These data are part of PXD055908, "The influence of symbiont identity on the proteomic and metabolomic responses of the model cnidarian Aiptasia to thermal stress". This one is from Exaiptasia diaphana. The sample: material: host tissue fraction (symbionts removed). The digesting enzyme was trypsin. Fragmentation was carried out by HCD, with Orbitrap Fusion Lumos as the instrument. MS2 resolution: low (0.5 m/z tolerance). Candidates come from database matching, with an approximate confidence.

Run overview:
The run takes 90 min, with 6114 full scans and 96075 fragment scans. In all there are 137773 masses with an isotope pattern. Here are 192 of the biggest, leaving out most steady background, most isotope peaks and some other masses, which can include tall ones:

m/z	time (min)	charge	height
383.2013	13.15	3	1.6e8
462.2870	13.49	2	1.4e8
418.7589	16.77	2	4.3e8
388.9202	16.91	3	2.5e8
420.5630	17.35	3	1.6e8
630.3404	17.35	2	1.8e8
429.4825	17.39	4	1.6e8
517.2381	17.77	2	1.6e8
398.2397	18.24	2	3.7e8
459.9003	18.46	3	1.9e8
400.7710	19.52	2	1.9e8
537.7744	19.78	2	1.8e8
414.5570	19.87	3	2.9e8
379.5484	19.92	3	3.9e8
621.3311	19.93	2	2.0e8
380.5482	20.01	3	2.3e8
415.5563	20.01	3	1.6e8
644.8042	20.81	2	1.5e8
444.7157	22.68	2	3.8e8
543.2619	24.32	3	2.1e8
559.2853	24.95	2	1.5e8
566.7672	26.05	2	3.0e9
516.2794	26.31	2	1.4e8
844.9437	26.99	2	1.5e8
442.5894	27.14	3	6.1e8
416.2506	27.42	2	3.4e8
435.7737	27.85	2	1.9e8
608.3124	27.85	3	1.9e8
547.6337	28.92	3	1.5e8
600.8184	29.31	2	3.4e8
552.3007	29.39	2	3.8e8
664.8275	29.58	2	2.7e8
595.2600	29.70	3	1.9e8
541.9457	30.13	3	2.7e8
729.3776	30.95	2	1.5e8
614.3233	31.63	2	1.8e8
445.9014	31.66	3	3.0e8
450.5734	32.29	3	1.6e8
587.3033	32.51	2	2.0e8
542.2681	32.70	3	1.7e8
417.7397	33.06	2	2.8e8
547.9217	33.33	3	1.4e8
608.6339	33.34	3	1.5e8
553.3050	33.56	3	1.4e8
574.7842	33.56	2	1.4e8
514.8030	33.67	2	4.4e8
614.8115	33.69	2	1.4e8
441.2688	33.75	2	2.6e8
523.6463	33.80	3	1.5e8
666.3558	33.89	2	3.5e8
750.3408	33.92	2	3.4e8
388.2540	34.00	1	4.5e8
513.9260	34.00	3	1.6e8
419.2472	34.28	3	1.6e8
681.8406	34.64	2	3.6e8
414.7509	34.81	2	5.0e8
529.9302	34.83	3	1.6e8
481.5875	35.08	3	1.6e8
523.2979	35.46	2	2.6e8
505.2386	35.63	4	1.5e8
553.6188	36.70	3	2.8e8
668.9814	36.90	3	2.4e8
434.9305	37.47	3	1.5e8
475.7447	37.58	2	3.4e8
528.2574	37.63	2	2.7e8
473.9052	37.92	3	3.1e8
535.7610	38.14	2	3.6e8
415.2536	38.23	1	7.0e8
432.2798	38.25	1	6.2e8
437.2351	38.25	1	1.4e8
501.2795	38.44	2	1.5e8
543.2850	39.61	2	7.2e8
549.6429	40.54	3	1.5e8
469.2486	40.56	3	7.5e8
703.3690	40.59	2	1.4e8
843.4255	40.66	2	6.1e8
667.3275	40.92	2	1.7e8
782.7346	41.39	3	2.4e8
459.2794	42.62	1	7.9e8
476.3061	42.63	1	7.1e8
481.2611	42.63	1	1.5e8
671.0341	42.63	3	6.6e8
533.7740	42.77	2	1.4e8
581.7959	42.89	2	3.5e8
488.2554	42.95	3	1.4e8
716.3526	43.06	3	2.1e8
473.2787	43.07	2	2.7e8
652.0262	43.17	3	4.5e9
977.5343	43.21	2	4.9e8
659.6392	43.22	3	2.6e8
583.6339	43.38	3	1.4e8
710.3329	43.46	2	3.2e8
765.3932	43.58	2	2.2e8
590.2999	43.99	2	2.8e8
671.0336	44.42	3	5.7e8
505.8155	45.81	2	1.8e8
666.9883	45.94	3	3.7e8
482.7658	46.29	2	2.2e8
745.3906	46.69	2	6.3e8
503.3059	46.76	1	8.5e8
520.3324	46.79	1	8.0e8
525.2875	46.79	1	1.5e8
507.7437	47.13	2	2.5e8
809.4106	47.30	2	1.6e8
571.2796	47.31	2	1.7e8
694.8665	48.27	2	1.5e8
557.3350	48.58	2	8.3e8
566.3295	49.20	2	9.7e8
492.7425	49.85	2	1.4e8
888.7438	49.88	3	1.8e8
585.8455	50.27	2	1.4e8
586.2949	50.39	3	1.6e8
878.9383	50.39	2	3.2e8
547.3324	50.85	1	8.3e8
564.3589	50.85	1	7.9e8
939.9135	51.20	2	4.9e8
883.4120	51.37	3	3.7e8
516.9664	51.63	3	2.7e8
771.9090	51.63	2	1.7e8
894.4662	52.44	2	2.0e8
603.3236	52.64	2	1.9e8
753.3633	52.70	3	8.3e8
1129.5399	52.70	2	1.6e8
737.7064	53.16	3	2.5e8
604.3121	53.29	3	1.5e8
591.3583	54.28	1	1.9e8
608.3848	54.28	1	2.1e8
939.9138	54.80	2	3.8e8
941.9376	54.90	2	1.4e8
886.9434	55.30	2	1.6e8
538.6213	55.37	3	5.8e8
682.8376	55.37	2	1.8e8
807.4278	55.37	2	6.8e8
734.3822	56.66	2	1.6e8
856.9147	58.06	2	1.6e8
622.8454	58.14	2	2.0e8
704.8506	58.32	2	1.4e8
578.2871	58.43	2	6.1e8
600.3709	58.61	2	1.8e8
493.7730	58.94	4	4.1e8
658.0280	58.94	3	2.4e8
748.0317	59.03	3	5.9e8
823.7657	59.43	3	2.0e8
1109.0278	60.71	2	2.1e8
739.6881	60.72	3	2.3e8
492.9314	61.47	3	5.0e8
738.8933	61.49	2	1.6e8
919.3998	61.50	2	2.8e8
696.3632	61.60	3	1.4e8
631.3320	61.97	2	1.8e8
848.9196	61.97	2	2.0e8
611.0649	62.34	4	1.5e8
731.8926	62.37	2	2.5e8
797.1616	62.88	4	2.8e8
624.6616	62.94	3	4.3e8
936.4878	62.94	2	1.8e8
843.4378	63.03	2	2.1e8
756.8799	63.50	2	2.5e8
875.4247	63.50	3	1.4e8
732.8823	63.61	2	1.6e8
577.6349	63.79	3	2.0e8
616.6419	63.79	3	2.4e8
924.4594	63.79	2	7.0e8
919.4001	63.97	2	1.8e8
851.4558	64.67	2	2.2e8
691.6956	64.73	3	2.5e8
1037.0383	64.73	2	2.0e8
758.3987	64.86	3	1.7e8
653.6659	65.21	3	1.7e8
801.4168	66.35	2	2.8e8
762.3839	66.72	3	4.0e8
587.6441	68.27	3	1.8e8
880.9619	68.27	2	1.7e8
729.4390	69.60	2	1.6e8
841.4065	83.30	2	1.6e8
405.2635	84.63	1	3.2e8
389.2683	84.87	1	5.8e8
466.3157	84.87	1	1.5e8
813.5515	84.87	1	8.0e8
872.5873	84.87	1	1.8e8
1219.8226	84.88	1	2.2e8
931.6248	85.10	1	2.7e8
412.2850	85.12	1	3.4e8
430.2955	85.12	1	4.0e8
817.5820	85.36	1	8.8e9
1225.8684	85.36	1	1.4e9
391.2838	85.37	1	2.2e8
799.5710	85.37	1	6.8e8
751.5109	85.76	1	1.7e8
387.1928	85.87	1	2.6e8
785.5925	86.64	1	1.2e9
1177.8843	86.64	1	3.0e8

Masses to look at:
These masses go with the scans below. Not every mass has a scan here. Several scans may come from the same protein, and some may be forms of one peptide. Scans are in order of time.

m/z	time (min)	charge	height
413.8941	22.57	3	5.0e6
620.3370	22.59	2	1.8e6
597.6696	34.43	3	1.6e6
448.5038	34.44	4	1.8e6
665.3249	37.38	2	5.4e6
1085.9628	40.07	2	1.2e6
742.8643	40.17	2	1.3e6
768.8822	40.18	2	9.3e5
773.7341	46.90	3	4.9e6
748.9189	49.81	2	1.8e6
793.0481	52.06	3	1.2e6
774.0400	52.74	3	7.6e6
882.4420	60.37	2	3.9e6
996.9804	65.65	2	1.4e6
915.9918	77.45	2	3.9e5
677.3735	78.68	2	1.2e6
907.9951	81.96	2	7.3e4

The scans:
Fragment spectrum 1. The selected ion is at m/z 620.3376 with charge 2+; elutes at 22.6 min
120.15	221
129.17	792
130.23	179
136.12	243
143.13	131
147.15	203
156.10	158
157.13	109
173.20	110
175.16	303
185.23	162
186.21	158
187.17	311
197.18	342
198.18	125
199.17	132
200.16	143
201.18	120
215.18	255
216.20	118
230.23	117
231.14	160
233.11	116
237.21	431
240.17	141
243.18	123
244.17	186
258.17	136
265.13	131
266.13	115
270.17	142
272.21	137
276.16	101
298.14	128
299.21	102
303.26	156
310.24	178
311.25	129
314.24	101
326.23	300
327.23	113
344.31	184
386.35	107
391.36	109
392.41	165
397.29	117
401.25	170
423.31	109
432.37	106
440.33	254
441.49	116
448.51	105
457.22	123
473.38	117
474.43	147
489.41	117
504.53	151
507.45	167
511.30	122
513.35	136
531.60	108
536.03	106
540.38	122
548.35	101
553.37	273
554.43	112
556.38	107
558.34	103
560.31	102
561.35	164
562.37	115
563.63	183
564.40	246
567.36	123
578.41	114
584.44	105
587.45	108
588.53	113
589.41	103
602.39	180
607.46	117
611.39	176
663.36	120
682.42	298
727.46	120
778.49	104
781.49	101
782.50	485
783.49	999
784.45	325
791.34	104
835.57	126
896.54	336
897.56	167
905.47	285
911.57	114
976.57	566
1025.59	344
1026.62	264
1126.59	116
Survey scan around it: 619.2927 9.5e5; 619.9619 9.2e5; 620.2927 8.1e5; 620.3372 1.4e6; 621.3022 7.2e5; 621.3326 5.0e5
Peptide call: LTEITELHQR
Chance of being right: 0.99
Source protein: Tropomyosin (A0A913X7Q0)
Ions assigned:
175.16  y1
303.26  y2
440.33  y3
553.37  y4
682.42  y5
783.49  y6
392.41  y6^2+
896.54  y7
1025.59  y8
513.35  y8^2+
1126.59  y9
215.18  b2
344.31  b3
457.22  b4
558.34  b5
423.31  y3-NH3
197.18  b2-H2O
326.23  b3-H2O
540.38  b5-H2O
782.50  b7-H2O
187.17  a2
611.39  p-H2O^2+
554.43  y4 M+1
784.45  y6 M+1
897.56  y7 M+1
1026.62  y8 M+1

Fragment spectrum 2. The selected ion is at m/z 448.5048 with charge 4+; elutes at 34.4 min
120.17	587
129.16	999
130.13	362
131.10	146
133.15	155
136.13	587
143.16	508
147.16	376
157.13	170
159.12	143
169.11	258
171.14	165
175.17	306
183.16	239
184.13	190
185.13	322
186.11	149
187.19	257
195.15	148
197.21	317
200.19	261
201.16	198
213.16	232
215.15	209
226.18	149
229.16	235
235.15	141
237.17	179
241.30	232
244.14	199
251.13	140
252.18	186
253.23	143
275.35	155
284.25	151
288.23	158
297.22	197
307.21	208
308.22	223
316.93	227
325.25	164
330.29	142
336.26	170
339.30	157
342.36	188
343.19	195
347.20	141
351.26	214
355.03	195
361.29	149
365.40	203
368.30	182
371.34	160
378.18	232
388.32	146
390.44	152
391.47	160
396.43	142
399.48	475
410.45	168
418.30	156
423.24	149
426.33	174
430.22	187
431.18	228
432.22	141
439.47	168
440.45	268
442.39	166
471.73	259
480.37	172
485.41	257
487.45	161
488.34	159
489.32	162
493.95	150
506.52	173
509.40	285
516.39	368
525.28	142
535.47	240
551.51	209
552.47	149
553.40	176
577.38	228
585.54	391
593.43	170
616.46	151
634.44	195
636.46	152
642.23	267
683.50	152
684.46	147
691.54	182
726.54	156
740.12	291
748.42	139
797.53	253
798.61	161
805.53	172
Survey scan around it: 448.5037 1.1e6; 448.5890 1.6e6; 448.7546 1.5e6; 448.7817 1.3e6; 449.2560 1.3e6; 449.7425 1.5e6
Peptide call: LAKPVLGGLHDIAQAC(cam)K
Chance of being right: 0.99
Source protein: Protein transport protein Sec31A (A0A913YP74)
Ions assigned:
147.16  y1
307.21  y2
378.18  y3
577.38  y5
805.53  y7
471.73  y8^2+
585.54  y11^2+
691.54  y13^2+
740.12  y14^2+
185.13  b2
410.45  b4
509.40  b5
551.51  b11^2+
129.16  y1-H2O
157.13  a2 or b3^2+
493.95  b10^2+ or y14^3+

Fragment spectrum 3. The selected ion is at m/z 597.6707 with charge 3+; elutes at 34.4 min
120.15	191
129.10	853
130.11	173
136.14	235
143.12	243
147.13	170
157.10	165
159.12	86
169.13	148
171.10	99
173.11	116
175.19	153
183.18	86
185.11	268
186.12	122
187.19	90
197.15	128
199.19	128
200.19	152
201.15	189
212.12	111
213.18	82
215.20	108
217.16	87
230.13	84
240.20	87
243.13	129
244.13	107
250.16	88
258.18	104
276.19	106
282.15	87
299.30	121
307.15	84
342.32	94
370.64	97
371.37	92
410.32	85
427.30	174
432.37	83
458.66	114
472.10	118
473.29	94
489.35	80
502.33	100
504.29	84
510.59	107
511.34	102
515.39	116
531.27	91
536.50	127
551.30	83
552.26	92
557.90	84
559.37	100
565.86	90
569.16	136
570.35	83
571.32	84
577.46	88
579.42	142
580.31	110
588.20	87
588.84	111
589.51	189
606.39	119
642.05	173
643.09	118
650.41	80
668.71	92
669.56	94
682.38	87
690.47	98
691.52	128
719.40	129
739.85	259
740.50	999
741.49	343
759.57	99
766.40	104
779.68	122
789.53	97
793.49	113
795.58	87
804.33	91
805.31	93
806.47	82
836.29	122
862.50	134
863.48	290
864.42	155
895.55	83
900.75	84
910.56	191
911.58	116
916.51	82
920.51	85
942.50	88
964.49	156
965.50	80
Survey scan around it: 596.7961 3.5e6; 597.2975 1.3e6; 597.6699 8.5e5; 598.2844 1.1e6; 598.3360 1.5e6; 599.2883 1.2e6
The same neutral mass as scan 2, at another charge and at about the same time. Recurring here: that scan's b2, b4, b11^2+, y1, y2, y7, y13^2+ and y14^2+.
Peptide call: LAKPVLGGLHDIAQAC(cam)K
Chance of being right: 0.99
Source protein: Protein transport protein Sec31A (A0A913YP74)
Ions assigned:
147.13  y1
307.15  y2
690.47  y6
805.31  y7
942.50  y8
642.05  y12^2+
691.52  y13^2+
739.85  y14^2+
185.11  b2
410.32  b4
551.30  b11^2+
129.10  y1-H2O
157.10  a2 or b3^2+

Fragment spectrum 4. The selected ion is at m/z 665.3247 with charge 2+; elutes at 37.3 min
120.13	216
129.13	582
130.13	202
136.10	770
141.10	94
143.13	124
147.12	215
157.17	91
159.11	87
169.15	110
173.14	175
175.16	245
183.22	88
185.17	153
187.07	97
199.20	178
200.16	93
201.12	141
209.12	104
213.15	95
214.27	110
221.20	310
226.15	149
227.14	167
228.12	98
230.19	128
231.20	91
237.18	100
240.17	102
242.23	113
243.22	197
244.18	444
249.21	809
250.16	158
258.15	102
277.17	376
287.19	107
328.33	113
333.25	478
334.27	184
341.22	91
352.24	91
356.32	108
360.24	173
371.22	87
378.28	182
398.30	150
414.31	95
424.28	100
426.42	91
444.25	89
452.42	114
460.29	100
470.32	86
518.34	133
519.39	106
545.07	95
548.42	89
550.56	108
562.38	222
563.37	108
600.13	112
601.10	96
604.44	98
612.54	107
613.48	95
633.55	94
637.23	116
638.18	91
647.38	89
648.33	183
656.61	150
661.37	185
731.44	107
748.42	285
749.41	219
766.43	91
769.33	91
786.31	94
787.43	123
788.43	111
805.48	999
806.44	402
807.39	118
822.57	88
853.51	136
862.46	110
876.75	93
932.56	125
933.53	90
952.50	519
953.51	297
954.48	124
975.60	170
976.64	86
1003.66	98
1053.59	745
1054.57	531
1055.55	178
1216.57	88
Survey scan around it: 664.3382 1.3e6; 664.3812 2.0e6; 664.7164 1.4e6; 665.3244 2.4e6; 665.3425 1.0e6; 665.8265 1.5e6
Peptide call: LYTFGSVNDGTR
Chance of being right: 0.99
Source protein: Peptidase M12B domain-containing protein (A0A913XFU9)
Ions assigned:
175.16  y1
333.25  y3
562.38  y5
661.37  y6
748.42  y7
805.48  y8
952.50  y9
1053.59  y10
1216.57  y11
277.17  b2
378.28  b3
157.17  y1-H2O
731.44  y7-NH3
787.43  y8-H2O
360.24  b3-H2O
249.21  a2
656.61  p-H2O^2+
120.13  immonium F
136.10  immonium Y
563.37  y5 M+1
806.44  y8 M+1
953.51  y9 M+1

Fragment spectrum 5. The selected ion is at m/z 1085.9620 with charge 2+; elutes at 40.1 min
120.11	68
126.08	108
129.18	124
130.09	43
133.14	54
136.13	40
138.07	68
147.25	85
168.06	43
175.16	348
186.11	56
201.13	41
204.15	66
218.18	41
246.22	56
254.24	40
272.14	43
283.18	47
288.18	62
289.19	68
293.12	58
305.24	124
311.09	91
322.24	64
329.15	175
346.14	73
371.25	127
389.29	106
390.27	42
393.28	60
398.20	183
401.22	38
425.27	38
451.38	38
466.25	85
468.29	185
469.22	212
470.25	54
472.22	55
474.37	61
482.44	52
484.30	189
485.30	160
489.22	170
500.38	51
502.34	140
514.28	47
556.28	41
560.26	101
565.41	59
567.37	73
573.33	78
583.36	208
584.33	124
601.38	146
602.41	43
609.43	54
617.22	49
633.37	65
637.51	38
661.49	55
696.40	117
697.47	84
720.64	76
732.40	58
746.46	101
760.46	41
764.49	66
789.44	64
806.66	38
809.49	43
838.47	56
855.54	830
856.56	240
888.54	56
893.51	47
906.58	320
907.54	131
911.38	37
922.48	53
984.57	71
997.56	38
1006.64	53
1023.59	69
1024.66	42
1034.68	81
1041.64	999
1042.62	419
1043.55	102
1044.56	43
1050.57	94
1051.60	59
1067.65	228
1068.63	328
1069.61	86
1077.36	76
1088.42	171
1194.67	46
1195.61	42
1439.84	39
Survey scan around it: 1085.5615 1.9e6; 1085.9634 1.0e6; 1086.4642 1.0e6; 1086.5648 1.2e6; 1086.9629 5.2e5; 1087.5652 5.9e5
Peptide call: C(pyrocam)GQC(cam)AGDGSTC(cam)KPISSEFVK
Chance of being right: 0.40
Source protein: Peptidase M12B domain-containing protein (A0A913XFU9), if the peptide is right
Ions assigned:
147.25  y1
246.22  y2
393.28  y3
609.43  y5
696.40  y6
809.49  y7
906.58  y8
1034.68  y9
1194.67  y10
1439.84  y13
201.13  b2
329.15  b3
489.22  b4
560.26  b5
617.22  b6
732.40  b7
789.44  b8
129.18  y1-H2O
888.54  y8-H2O
311.09  b3-H2O
472.22  b4-NH3
120.11  immonium F
907.54  y8 M+1
1195.61  y10 M+1

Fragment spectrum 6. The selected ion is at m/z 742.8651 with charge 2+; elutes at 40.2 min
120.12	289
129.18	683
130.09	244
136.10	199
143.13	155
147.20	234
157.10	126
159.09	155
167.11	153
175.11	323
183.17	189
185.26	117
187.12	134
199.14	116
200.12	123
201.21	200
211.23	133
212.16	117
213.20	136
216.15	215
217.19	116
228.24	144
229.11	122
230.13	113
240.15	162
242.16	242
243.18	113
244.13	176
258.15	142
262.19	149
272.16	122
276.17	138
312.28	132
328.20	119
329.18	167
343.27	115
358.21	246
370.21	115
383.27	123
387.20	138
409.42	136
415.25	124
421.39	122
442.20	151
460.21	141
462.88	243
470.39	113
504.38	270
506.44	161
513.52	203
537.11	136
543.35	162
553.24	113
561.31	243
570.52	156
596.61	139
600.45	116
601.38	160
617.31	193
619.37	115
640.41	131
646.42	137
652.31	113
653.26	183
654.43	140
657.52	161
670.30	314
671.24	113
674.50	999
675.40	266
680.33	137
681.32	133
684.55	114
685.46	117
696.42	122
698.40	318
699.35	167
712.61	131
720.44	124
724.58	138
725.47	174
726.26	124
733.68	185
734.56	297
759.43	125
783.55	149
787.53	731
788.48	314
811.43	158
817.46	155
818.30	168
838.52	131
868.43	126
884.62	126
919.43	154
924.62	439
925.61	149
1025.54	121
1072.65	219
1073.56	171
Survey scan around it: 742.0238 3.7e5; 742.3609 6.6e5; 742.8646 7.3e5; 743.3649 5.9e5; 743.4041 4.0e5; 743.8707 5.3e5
Peptide call: (pyro)-QSFNTHLGLNNTR
Chance of being right: 0.99
Source protein: Aspartoacylase (A0A913XF42)
Ions assigned:
175.11  y1
276.17  y2
504.38  y4
674.50  y6
787.53  y7
924.62  y8
1025.54  y9
513.52  y9^2+
570.52  y10^2+
199.14  b2
460.21  b4
561.31  b5
698.40  b6
811.43  b7
868.43  b8
600.45  y5-NH3
328.20  b3-H2O
329.18  b3-NH3
442.20  b4-H2O
543.35  b5-H2O
680.33  b6-H2O
120.12  immonium F
675.40  y6 M+1
699.35  b6 M+1
788.48  y7 M+1
925.61  y8 M+1

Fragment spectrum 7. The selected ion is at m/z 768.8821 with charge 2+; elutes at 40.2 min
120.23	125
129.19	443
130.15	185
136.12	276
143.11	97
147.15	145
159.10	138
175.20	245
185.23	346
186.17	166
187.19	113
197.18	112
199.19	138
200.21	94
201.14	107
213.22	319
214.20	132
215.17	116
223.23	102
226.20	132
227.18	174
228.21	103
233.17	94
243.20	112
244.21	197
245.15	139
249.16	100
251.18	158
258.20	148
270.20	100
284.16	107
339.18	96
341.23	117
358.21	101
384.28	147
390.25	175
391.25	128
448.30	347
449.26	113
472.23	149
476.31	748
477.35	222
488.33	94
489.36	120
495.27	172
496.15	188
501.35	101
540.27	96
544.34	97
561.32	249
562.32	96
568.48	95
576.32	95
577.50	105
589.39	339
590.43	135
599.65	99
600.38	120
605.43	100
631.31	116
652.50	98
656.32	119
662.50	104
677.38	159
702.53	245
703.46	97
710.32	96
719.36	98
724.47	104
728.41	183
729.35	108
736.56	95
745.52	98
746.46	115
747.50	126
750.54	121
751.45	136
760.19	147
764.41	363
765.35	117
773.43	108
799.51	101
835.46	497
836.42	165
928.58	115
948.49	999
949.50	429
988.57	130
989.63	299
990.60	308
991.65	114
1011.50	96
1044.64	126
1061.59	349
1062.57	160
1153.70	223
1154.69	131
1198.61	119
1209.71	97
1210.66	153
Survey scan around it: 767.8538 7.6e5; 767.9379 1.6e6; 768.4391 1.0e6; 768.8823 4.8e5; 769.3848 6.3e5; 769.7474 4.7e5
Peptide call: (pyro)-QVQHILASTSPC(cam)GR
Chance of being right: 0.99
Source protein: Protein transport protein Sec31A (A0A913YP74)
Ions assigned:
175.20  y1
489.36  y4
576.32  y5
677.38  y6
764.41  y7
835.46  y8
948.49  y9
1061.59  y10
1198.61  y11
339.18  b3
476.31  b4
589.39  b5
702.53  b6
773.43  b7
472.23  y4-NH3
448.30  a4
760.19  p-H2O^2+
477.35  b4 M+1
590.43  b5 M+1
703.46  b6 M+1
765.35  y7 M+1
836.42  y8 M+1
949.50  y9 M+1
1062.57  y10 M+1

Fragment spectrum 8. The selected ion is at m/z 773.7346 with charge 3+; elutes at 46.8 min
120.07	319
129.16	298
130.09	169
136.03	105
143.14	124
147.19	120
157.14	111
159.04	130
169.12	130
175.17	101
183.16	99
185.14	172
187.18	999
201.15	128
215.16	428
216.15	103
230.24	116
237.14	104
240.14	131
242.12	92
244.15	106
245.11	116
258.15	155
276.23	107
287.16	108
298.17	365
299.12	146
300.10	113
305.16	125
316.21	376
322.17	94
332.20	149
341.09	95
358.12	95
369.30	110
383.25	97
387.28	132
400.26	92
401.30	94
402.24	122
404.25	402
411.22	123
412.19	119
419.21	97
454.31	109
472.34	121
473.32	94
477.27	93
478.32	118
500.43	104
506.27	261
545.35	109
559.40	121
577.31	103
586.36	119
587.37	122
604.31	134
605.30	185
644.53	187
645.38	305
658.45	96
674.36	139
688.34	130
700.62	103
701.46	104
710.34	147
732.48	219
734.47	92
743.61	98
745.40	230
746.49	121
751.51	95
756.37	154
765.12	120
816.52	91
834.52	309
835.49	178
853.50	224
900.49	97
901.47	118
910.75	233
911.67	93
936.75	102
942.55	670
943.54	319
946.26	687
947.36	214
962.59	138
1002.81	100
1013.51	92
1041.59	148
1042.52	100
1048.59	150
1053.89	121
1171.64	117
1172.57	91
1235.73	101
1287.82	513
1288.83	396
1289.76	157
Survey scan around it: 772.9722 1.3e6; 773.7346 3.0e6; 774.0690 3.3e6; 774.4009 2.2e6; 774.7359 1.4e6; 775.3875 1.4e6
Peptide call: DVTIADC(cam)GSLPVEKPFSVEKK
Chance of being right: 0.98
Source protein: Peptidyl-prolyl cis-trans isomerase (A0A913XIF2)
Ions assigned:
147.19  y1
404.25  y3
369.30  y6^2+
834.52  y7
962.59  y8
1287.82  y11
644.53  y11^2+
910.75  y16^2+
946.26  y17^2+
1002.81  y18^2+
215.16  b2
316.21  b3
743.61  b14^2+
129.16  y1-H2O
387.28  y3-NH3
816.52  y7-H2O
298.17  b3-H2O
187.18  a2
401.30  a4
472.34  a5
120.07  immonium F
835.49  y7 M+1
1288.83  y11 M+1

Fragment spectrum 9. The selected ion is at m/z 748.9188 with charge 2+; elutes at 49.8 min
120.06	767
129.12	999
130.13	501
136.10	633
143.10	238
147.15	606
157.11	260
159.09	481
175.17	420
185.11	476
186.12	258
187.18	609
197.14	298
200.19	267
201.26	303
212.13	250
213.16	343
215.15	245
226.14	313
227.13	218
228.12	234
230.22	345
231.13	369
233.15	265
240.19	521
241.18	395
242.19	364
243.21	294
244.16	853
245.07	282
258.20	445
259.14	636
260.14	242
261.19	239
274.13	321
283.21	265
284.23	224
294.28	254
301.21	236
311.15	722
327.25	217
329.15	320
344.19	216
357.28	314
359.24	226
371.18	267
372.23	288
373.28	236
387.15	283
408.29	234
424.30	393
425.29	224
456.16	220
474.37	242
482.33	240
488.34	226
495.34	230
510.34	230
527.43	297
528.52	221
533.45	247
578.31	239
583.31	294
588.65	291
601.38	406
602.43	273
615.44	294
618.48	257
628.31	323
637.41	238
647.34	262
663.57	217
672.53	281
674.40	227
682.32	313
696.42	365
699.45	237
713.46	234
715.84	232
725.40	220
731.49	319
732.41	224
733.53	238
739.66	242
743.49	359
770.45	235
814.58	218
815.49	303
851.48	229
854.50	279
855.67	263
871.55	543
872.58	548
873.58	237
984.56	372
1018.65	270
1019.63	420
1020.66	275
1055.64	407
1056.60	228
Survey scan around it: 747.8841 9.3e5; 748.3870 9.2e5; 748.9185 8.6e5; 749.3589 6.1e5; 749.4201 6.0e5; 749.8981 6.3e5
Peptide call: EQALALQSEGIIPK
Chance of being right: 0.99
Source protein: Adenylate kinase (A0A913WQQ3)
Ions assigned:
147.15  y1
244.16  y2
357.28  y3
527.43  y5
743.49  y7
372.23  y7^2+
871.55  y8
984.56  y9
1055.64  y10
258.20  b2
329.15  b3
129.12  y1-H2O
226.14  y2-H2O
510.34  y5-NH3
725.40  y7-H2O
854.50  y8-NH3
311.15  b3-H2O
424.30  b4-H2O
495.34  b5-H2O
230.22  a2
301.21  a3
1056.60  y10 M+1

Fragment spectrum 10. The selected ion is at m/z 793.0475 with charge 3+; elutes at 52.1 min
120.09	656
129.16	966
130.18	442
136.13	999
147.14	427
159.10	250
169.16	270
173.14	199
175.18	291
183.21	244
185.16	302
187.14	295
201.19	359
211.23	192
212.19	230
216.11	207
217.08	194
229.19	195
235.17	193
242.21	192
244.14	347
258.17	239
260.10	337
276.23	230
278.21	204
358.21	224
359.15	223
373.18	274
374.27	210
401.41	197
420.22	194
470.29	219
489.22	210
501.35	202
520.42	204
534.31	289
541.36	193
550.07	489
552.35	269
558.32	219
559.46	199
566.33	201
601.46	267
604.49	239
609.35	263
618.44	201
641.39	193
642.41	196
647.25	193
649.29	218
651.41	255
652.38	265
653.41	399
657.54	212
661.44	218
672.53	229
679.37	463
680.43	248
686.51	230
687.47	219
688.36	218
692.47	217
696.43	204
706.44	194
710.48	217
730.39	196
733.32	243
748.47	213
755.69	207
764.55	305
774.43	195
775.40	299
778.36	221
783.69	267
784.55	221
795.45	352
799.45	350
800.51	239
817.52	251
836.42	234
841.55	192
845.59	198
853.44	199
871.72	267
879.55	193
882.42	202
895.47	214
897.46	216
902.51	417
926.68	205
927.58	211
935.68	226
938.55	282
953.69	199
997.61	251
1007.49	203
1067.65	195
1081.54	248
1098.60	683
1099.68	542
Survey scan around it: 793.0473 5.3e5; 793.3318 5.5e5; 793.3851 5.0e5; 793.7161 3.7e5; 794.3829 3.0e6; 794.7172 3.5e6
Peptide call: YGESEADTIAELPVGTANAH(cam)FK
Chance of being right: 0.70
Source protein: Peptidase M12B domain-containing protein (A0A913XFU9), if the peptide is right
Ions assigned:
147.14  y1
845.59  y7
902.51  y8
1098.60  y10
550.07  y10^2+
706.44  y13^2+
566.33  b5
853.44  b8
817.52  b16^2+
129.16  y1-H2O
276.23  y2-H2O
470.29  y3-H2O
120.09  immonium F
136.13  immonium Y
1099.68  y10 M+1

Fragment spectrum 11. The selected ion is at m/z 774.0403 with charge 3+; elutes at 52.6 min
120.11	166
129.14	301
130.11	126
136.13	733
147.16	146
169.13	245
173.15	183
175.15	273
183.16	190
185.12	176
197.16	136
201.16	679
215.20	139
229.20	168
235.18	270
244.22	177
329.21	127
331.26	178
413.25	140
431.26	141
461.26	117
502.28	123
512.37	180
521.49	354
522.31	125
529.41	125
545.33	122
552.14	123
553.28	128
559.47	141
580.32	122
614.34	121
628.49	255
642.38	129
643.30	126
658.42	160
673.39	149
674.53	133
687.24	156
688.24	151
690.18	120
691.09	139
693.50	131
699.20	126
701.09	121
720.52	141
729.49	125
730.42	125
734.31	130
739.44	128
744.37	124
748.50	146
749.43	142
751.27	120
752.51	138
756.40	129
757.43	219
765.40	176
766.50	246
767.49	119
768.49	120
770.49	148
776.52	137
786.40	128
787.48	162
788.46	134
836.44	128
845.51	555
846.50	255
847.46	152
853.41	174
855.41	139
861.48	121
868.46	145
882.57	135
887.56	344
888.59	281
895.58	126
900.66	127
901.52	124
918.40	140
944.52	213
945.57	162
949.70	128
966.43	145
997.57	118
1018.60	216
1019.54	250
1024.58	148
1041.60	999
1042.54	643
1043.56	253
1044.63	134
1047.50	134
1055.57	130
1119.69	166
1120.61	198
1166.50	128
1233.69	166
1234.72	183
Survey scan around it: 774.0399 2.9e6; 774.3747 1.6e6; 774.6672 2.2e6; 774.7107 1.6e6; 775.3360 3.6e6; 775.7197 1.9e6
Peptide call: YGESEADTIAELPVGTANAHFK
Chance of being right: 0.99
Source protein: Peptidase M12B domain-containing protein (A0A913XFU9)
Ions assigned:
147.16  y1
431.26  y3
502.28  y4
687.24  y6
845.51  y8
944.52  y9
1041.60  y10
521.49  y10^2+
642.38  y12^2+
853.41  b8
966.43  b9
1166.50  b11
129.14  y1-H2O
413.25  y3-H2O
734.31  b7-H2O or y14^2+
120.11  immonium F
136.13  immonium Y
846.50  y8 M+1
1042.54  y10 M+1

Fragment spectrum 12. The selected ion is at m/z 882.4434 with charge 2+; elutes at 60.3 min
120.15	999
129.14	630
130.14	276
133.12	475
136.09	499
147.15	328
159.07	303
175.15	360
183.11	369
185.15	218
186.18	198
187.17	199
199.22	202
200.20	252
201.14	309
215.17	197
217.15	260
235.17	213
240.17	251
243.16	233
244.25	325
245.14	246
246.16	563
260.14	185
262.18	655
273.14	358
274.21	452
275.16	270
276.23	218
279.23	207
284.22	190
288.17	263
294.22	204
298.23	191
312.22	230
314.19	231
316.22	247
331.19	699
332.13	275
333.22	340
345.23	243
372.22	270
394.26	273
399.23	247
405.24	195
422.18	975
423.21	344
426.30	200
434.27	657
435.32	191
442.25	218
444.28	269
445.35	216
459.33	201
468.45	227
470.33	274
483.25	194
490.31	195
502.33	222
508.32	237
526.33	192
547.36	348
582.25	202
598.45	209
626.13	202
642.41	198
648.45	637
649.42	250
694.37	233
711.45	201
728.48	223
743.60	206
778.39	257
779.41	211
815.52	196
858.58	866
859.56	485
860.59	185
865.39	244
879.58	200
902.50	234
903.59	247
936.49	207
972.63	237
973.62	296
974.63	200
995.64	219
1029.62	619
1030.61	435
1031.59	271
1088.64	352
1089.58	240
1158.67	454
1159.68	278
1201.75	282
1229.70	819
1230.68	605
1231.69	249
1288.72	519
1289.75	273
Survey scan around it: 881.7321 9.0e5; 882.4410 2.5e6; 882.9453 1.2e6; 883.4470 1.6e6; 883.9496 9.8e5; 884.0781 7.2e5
Peptide call: FNC(cam)IAEGNPITITWK
Chance of being right: 0.99
Source protein: Ig-like domain-containing protein (A0A913Y7X4)
Ions assigned:
147.15  y1
333.22  y2
434.27  y3
547.36  y4
648.45  y5
858.58  y7
972.63  y8
1029.62  y9
1158.67  y10
1229.70  y11
262.18  b2
422.18  b3
129.14  y1-H2O
316.22  y2-NH3
244.25  b2-H2O
405.24  b3-NH3
394.26  a3
159.07  immonium W
423.21  b3 M+1
435.32  y3 M+1
649.42  y5 M+1
859.56  y7 M+1
1030.61  y9 M+1
1159.68  y10 M+1
1230.68  y11 M+1

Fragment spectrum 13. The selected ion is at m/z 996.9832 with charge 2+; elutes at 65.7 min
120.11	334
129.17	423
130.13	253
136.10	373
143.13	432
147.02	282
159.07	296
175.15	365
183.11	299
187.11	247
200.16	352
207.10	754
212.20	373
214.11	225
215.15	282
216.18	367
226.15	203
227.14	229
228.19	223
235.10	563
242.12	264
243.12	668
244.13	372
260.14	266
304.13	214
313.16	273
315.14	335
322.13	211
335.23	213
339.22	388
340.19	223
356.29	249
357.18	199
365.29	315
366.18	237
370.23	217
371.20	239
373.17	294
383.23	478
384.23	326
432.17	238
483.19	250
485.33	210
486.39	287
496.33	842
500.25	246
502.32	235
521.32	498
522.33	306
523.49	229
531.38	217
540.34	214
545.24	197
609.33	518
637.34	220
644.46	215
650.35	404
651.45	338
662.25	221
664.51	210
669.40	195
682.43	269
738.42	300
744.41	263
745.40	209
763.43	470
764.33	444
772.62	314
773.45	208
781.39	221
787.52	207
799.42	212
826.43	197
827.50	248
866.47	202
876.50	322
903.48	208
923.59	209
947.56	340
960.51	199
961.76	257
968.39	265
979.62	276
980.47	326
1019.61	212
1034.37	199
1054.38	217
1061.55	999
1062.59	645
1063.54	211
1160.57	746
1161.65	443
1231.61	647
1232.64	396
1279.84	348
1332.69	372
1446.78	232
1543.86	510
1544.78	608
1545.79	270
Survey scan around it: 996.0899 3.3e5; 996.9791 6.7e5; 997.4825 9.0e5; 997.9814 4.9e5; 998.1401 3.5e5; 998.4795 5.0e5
Peptide call: SFSQPNTAVNALLEWC(cam)R
Chance of being right: 0.99
Source protein: Calponin-homology (CH) domain-containing protein (A0A913WXM3)
Ions assigned:
175.15  y1
335.23  y2
521.32  y3
650.35  y4
763.43  y5
876.50  y6
947.56  y7
1061.55  y8
531.38  y8^2+
1160.57  y9
1231.61  y10
1332.69  y11
1446.78  y12
1543.86  y13
772.62  y13^2+
235.10  b2
322.13  b3
304.13  b3-H2O
432.17  b4-H2O
744.41  b7-H2O
207.10  a2
120.11  immonium F
159.07  immonium W
1062.59  y8 M+1
1161.65  y9 M+1
1232.64  y10 M+1
1544.78  y13 M+1

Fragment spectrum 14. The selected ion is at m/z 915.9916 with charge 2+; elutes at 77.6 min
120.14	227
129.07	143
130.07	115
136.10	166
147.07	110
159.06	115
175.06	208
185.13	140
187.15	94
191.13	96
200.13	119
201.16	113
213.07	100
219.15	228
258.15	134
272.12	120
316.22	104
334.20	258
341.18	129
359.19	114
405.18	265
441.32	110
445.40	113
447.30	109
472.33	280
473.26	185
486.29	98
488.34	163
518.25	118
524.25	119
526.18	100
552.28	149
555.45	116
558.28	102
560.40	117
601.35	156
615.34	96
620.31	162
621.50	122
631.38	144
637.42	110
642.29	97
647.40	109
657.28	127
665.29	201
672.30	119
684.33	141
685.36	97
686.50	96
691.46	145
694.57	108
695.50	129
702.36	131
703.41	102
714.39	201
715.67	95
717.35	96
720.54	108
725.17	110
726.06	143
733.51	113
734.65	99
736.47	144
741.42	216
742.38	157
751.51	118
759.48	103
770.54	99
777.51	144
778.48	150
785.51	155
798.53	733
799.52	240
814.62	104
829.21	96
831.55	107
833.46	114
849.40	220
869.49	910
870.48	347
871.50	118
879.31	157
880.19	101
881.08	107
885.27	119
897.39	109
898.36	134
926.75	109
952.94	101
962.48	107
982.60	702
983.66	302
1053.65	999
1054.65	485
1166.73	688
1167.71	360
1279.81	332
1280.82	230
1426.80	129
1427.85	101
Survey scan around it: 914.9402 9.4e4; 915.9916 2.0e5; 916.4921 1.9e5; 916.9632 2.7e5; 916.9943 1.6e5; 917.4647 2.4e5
Peptide call: M(ox)ADAFLLAIAGGPDLLAR
Chance of being right: 0.99
Source protein: Protein transport protein Sec31A (A0A913YP74)
Ions assigned:
175.06  y1
359.19  y3
472.33  y4
684.33  y6
741.42  y7
798.53  y8
869.49  y9
982.60  y10
1053.65  y11
1166.73  y12
1279.81  y13
1426.80  y14
219.15  b2
334.20  b3
405.18  b4
552.28  b5
665.29  b6
778.48  b7
849.40  b8
962.48  b9
316.22  b3-H2O
647.40  b6-H2O
191.13  a2
524.25  a5
637.42  a6
120.14  immonium F
799.52  y8 M+1
870.48  y9 M+1
983.66  y10 M+1
1054.65  y11 M+1
1167.71  y12 M+1
1280.82  y13 M+1
1427.85  y14 M+1

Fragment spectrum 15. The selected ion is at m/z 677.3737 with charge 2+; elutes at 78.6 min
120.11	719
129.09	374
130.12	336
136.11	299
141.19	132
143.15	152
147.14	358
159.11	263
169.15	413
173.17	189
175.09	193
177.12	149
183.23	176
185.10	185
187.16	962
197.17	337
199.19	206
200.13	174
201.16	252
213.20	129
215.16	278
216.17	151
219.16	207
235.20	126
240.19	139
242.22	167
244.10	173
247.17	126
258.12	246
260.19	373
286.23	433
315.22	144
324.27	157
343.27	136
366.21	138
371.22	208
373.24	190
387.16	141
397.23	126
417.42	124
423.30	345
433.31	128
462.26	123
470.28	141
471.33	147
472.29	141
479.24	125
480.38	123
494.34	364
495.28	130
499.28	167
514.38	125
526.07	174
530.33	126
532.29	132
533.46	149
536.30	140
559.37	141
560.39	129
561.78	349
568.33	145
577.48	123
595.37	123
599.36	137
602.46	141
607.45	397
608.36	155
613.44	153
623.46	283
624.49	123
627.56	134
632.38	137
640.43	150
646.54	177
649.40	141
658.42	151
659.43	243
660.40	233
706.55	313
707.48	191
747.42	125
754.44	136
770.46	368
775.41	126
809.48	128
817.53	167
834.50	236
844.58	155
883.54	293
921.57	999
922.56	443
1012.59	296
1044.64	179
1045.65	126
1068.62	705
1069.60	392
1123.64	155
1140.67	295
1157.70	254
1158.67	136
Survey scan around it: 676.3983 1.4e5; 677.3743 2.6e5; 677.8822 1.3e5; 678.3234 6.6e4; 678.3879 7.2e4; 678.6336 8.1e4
Peptide call: ADVFSQVLAYLK
Chance of being right: 0.99
Source protein: Adenylate kinase (A0A913WQQ3)
Ions assigned:
147.14  y1
260.19  y2
423.30  y3
494.34  y4
607.45  y5
706.55  y6
834.50  y7
921.57  y8
1068.62  y9
187.16  b2
286.23  b3
433.31  b4
747.42  b7
129.09  y1-H2O
242.22  y2-H2O
817.53  y7-NH3
169.15  b2-H2O
159.11  a2
258.12  a3
120.11  immonium F
136.11  immonium Y
495.28  y4 M+1
608.36  y5 M+1
922.56  y8 M+1
1069.60  y9 M+1

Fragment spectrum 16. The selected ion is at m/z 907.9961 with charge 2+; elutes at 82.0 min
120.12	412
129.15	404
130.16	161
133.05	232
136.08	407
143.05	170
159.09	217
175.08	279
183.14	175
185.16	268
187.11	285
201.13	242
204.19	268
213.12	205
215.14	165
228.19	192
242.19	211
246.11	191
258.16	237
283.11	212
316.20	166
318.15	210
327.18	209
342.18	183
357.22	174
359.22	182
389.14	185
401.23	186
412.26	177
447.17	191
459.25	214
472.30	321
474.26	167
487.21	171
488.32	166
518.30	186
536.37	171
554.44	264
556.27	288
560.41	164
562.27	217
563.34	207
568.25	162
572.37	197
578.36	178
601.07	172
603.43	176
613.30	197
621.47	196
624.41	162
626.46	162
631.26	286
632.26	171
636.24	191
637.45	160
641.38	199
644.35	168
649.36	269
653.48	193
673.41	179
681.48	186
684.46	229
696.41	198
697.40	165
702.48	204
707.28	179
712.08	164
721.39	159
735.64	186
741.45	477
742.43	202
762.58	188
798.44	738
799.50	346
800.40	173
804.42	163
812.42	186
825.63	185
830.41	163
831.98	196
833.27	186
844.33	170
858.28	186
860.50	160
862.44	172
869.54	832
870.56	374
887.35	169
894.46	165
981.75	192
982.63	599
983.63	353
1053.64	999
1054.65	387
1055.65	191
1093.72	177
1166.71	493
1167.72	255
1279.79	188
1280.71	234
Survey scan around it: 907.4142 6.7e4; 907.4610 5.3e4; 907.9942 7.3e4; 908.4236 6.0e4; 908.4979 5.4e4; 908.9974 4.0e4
Against scan 14, this peptide measures about 15.99 Da lighter. Shared peaks include scan 14's y6, y7, y8, y9, y10, y11, y12 and y13. Shifted by that mass: scan 14's b3 to 318.15, b4 to 389.14, b5 to 536.37, b6 to 649.36.
Peptide call: MADAFLLAIAGGPDLLAR
Chance of being right: 0.99
Source protein: Protein transport protein Sec31A (A0A913YP74)
Ions assigned:
246.11  y2
359.22  y3
472.30  y4
684.46  y6
741.45  y7
798.44  y8
869.54  y9
982.63  y10
1053.64  y11
1166.71  y12
1279.79  y13
318.15  b3
389.14  b4
536.37  b5
649.36  b6
228.19  y2-H2O
185.16  b2-H2O
631.26  b6-H2O
175.08  a2 or y1
518.30  b5-H2O or y11-H2O^2+
120.12  immonium F
742.43  y7 M+1
799.50  y8 M+1
870.56  y9 M+1
983.63  y10 M+1
1054.65  y11 M+1
1167.72  y12 M+1

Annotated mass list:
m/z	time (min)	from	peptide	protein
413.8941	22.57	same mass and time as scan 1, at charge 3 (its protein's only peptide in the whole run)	LTEITELHQR	Tropomyosin (A0A913X7Q0) (rests on one peptide)
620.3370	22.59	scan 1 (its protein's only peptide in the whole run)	LTEITELHQR	Tropomyosin (A0A913X7Q0) (rests on one peptide)
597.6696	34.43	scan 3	LAKPVLGGLHDIAQAC(cam)K	Protein transport protein Sec31A (A0A913YP74)
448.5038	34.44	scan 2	LAKPVLGGLHDIAQAC(cam)K	Protein transport protein Sec31A (A0A913YP74)
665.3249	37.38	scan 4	LYTFGSVNDGTR	Peptidase M12B domain-containing protein (A0A913XFU9)
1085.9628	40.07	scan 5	C(pyrocam)GQC(cam)AGDGSTC(cam)KPISSEFVK (only a guess)	Peptidase M12B domain-containing protein (A0A913XFU9), if the peptide is right
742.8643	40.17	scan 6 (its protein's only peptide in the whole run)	(pyro)-QSFNTHLGLNNTR	Aspartoacylase (A0A913XF42) (rests on one peptide)
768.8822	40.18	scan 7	(pyro)-QVQHILASTSPC(cam)GR	Protein transport protein Sec31A (A0A913YP74)
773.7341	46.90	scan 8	DVTIADC(cam)GSLPVEKPFSVEKK	Peptidyl-prolyl cis-trans isomerase (A0A913XIF2)
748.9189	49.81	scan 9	EQALALQSEGIIPK	Adenylate kinase (A0A913WQQ3)
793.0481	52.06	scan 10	YGESEADTIAELPVGTANAH(cam)FK (uncertain)	Peptidase M12B domain-containing protein (A0A913XFU9), if the peptide is right
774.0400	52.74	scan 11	YGESEADTIAELPVGTANAHFK	Peptidase M12B domain-containing protein (A0A913XFU9)
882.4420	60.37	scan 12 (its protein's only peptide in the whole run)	FNC(cam)IAEGNPITITWK	Ig-like domain-containing protein (A0A913Y7X4) (rests on one peptide)
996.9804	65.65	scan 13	SFSQPNTAVNALLEWC(cam)R	Calponin-homology (CH) domain-containing protein (A0A913WXM3)
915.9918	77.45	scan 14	M(ox)ADAFLLAIAGGPDLLAR	Protein transport protein Sec31A (A0A913YP74)
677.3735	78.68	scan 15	ADVFSQVLAYLK	Adenylate kinase (A0A913WQQ3)
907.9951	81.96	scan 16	MADAFLLAIAGGPDLLAR	Protein transport protein Sec31A (A0A913YP74)

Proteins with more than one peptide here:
- Scans 2, 3, 7, 14 and 16: 3 peptides of Protein transport protein Sec31A (A0A913YP74). These scans cover residues 179-192, 575-592 and 1129-1145 of its 1187 residues.
- Scans 4 and 11: 2 peptides of Peptidase M12B domain-containing protein (A0A913XFU9). These scans cover residues 618-629 and 690-711 of its 1188 residues. Scans 5 and 10 may belong here too.
- Scans 9 and 15: 2 peptides of Adenylate kinase (A0A913WQQ3). These scans cover residues 145-158 and 246-257 of its 479 residues.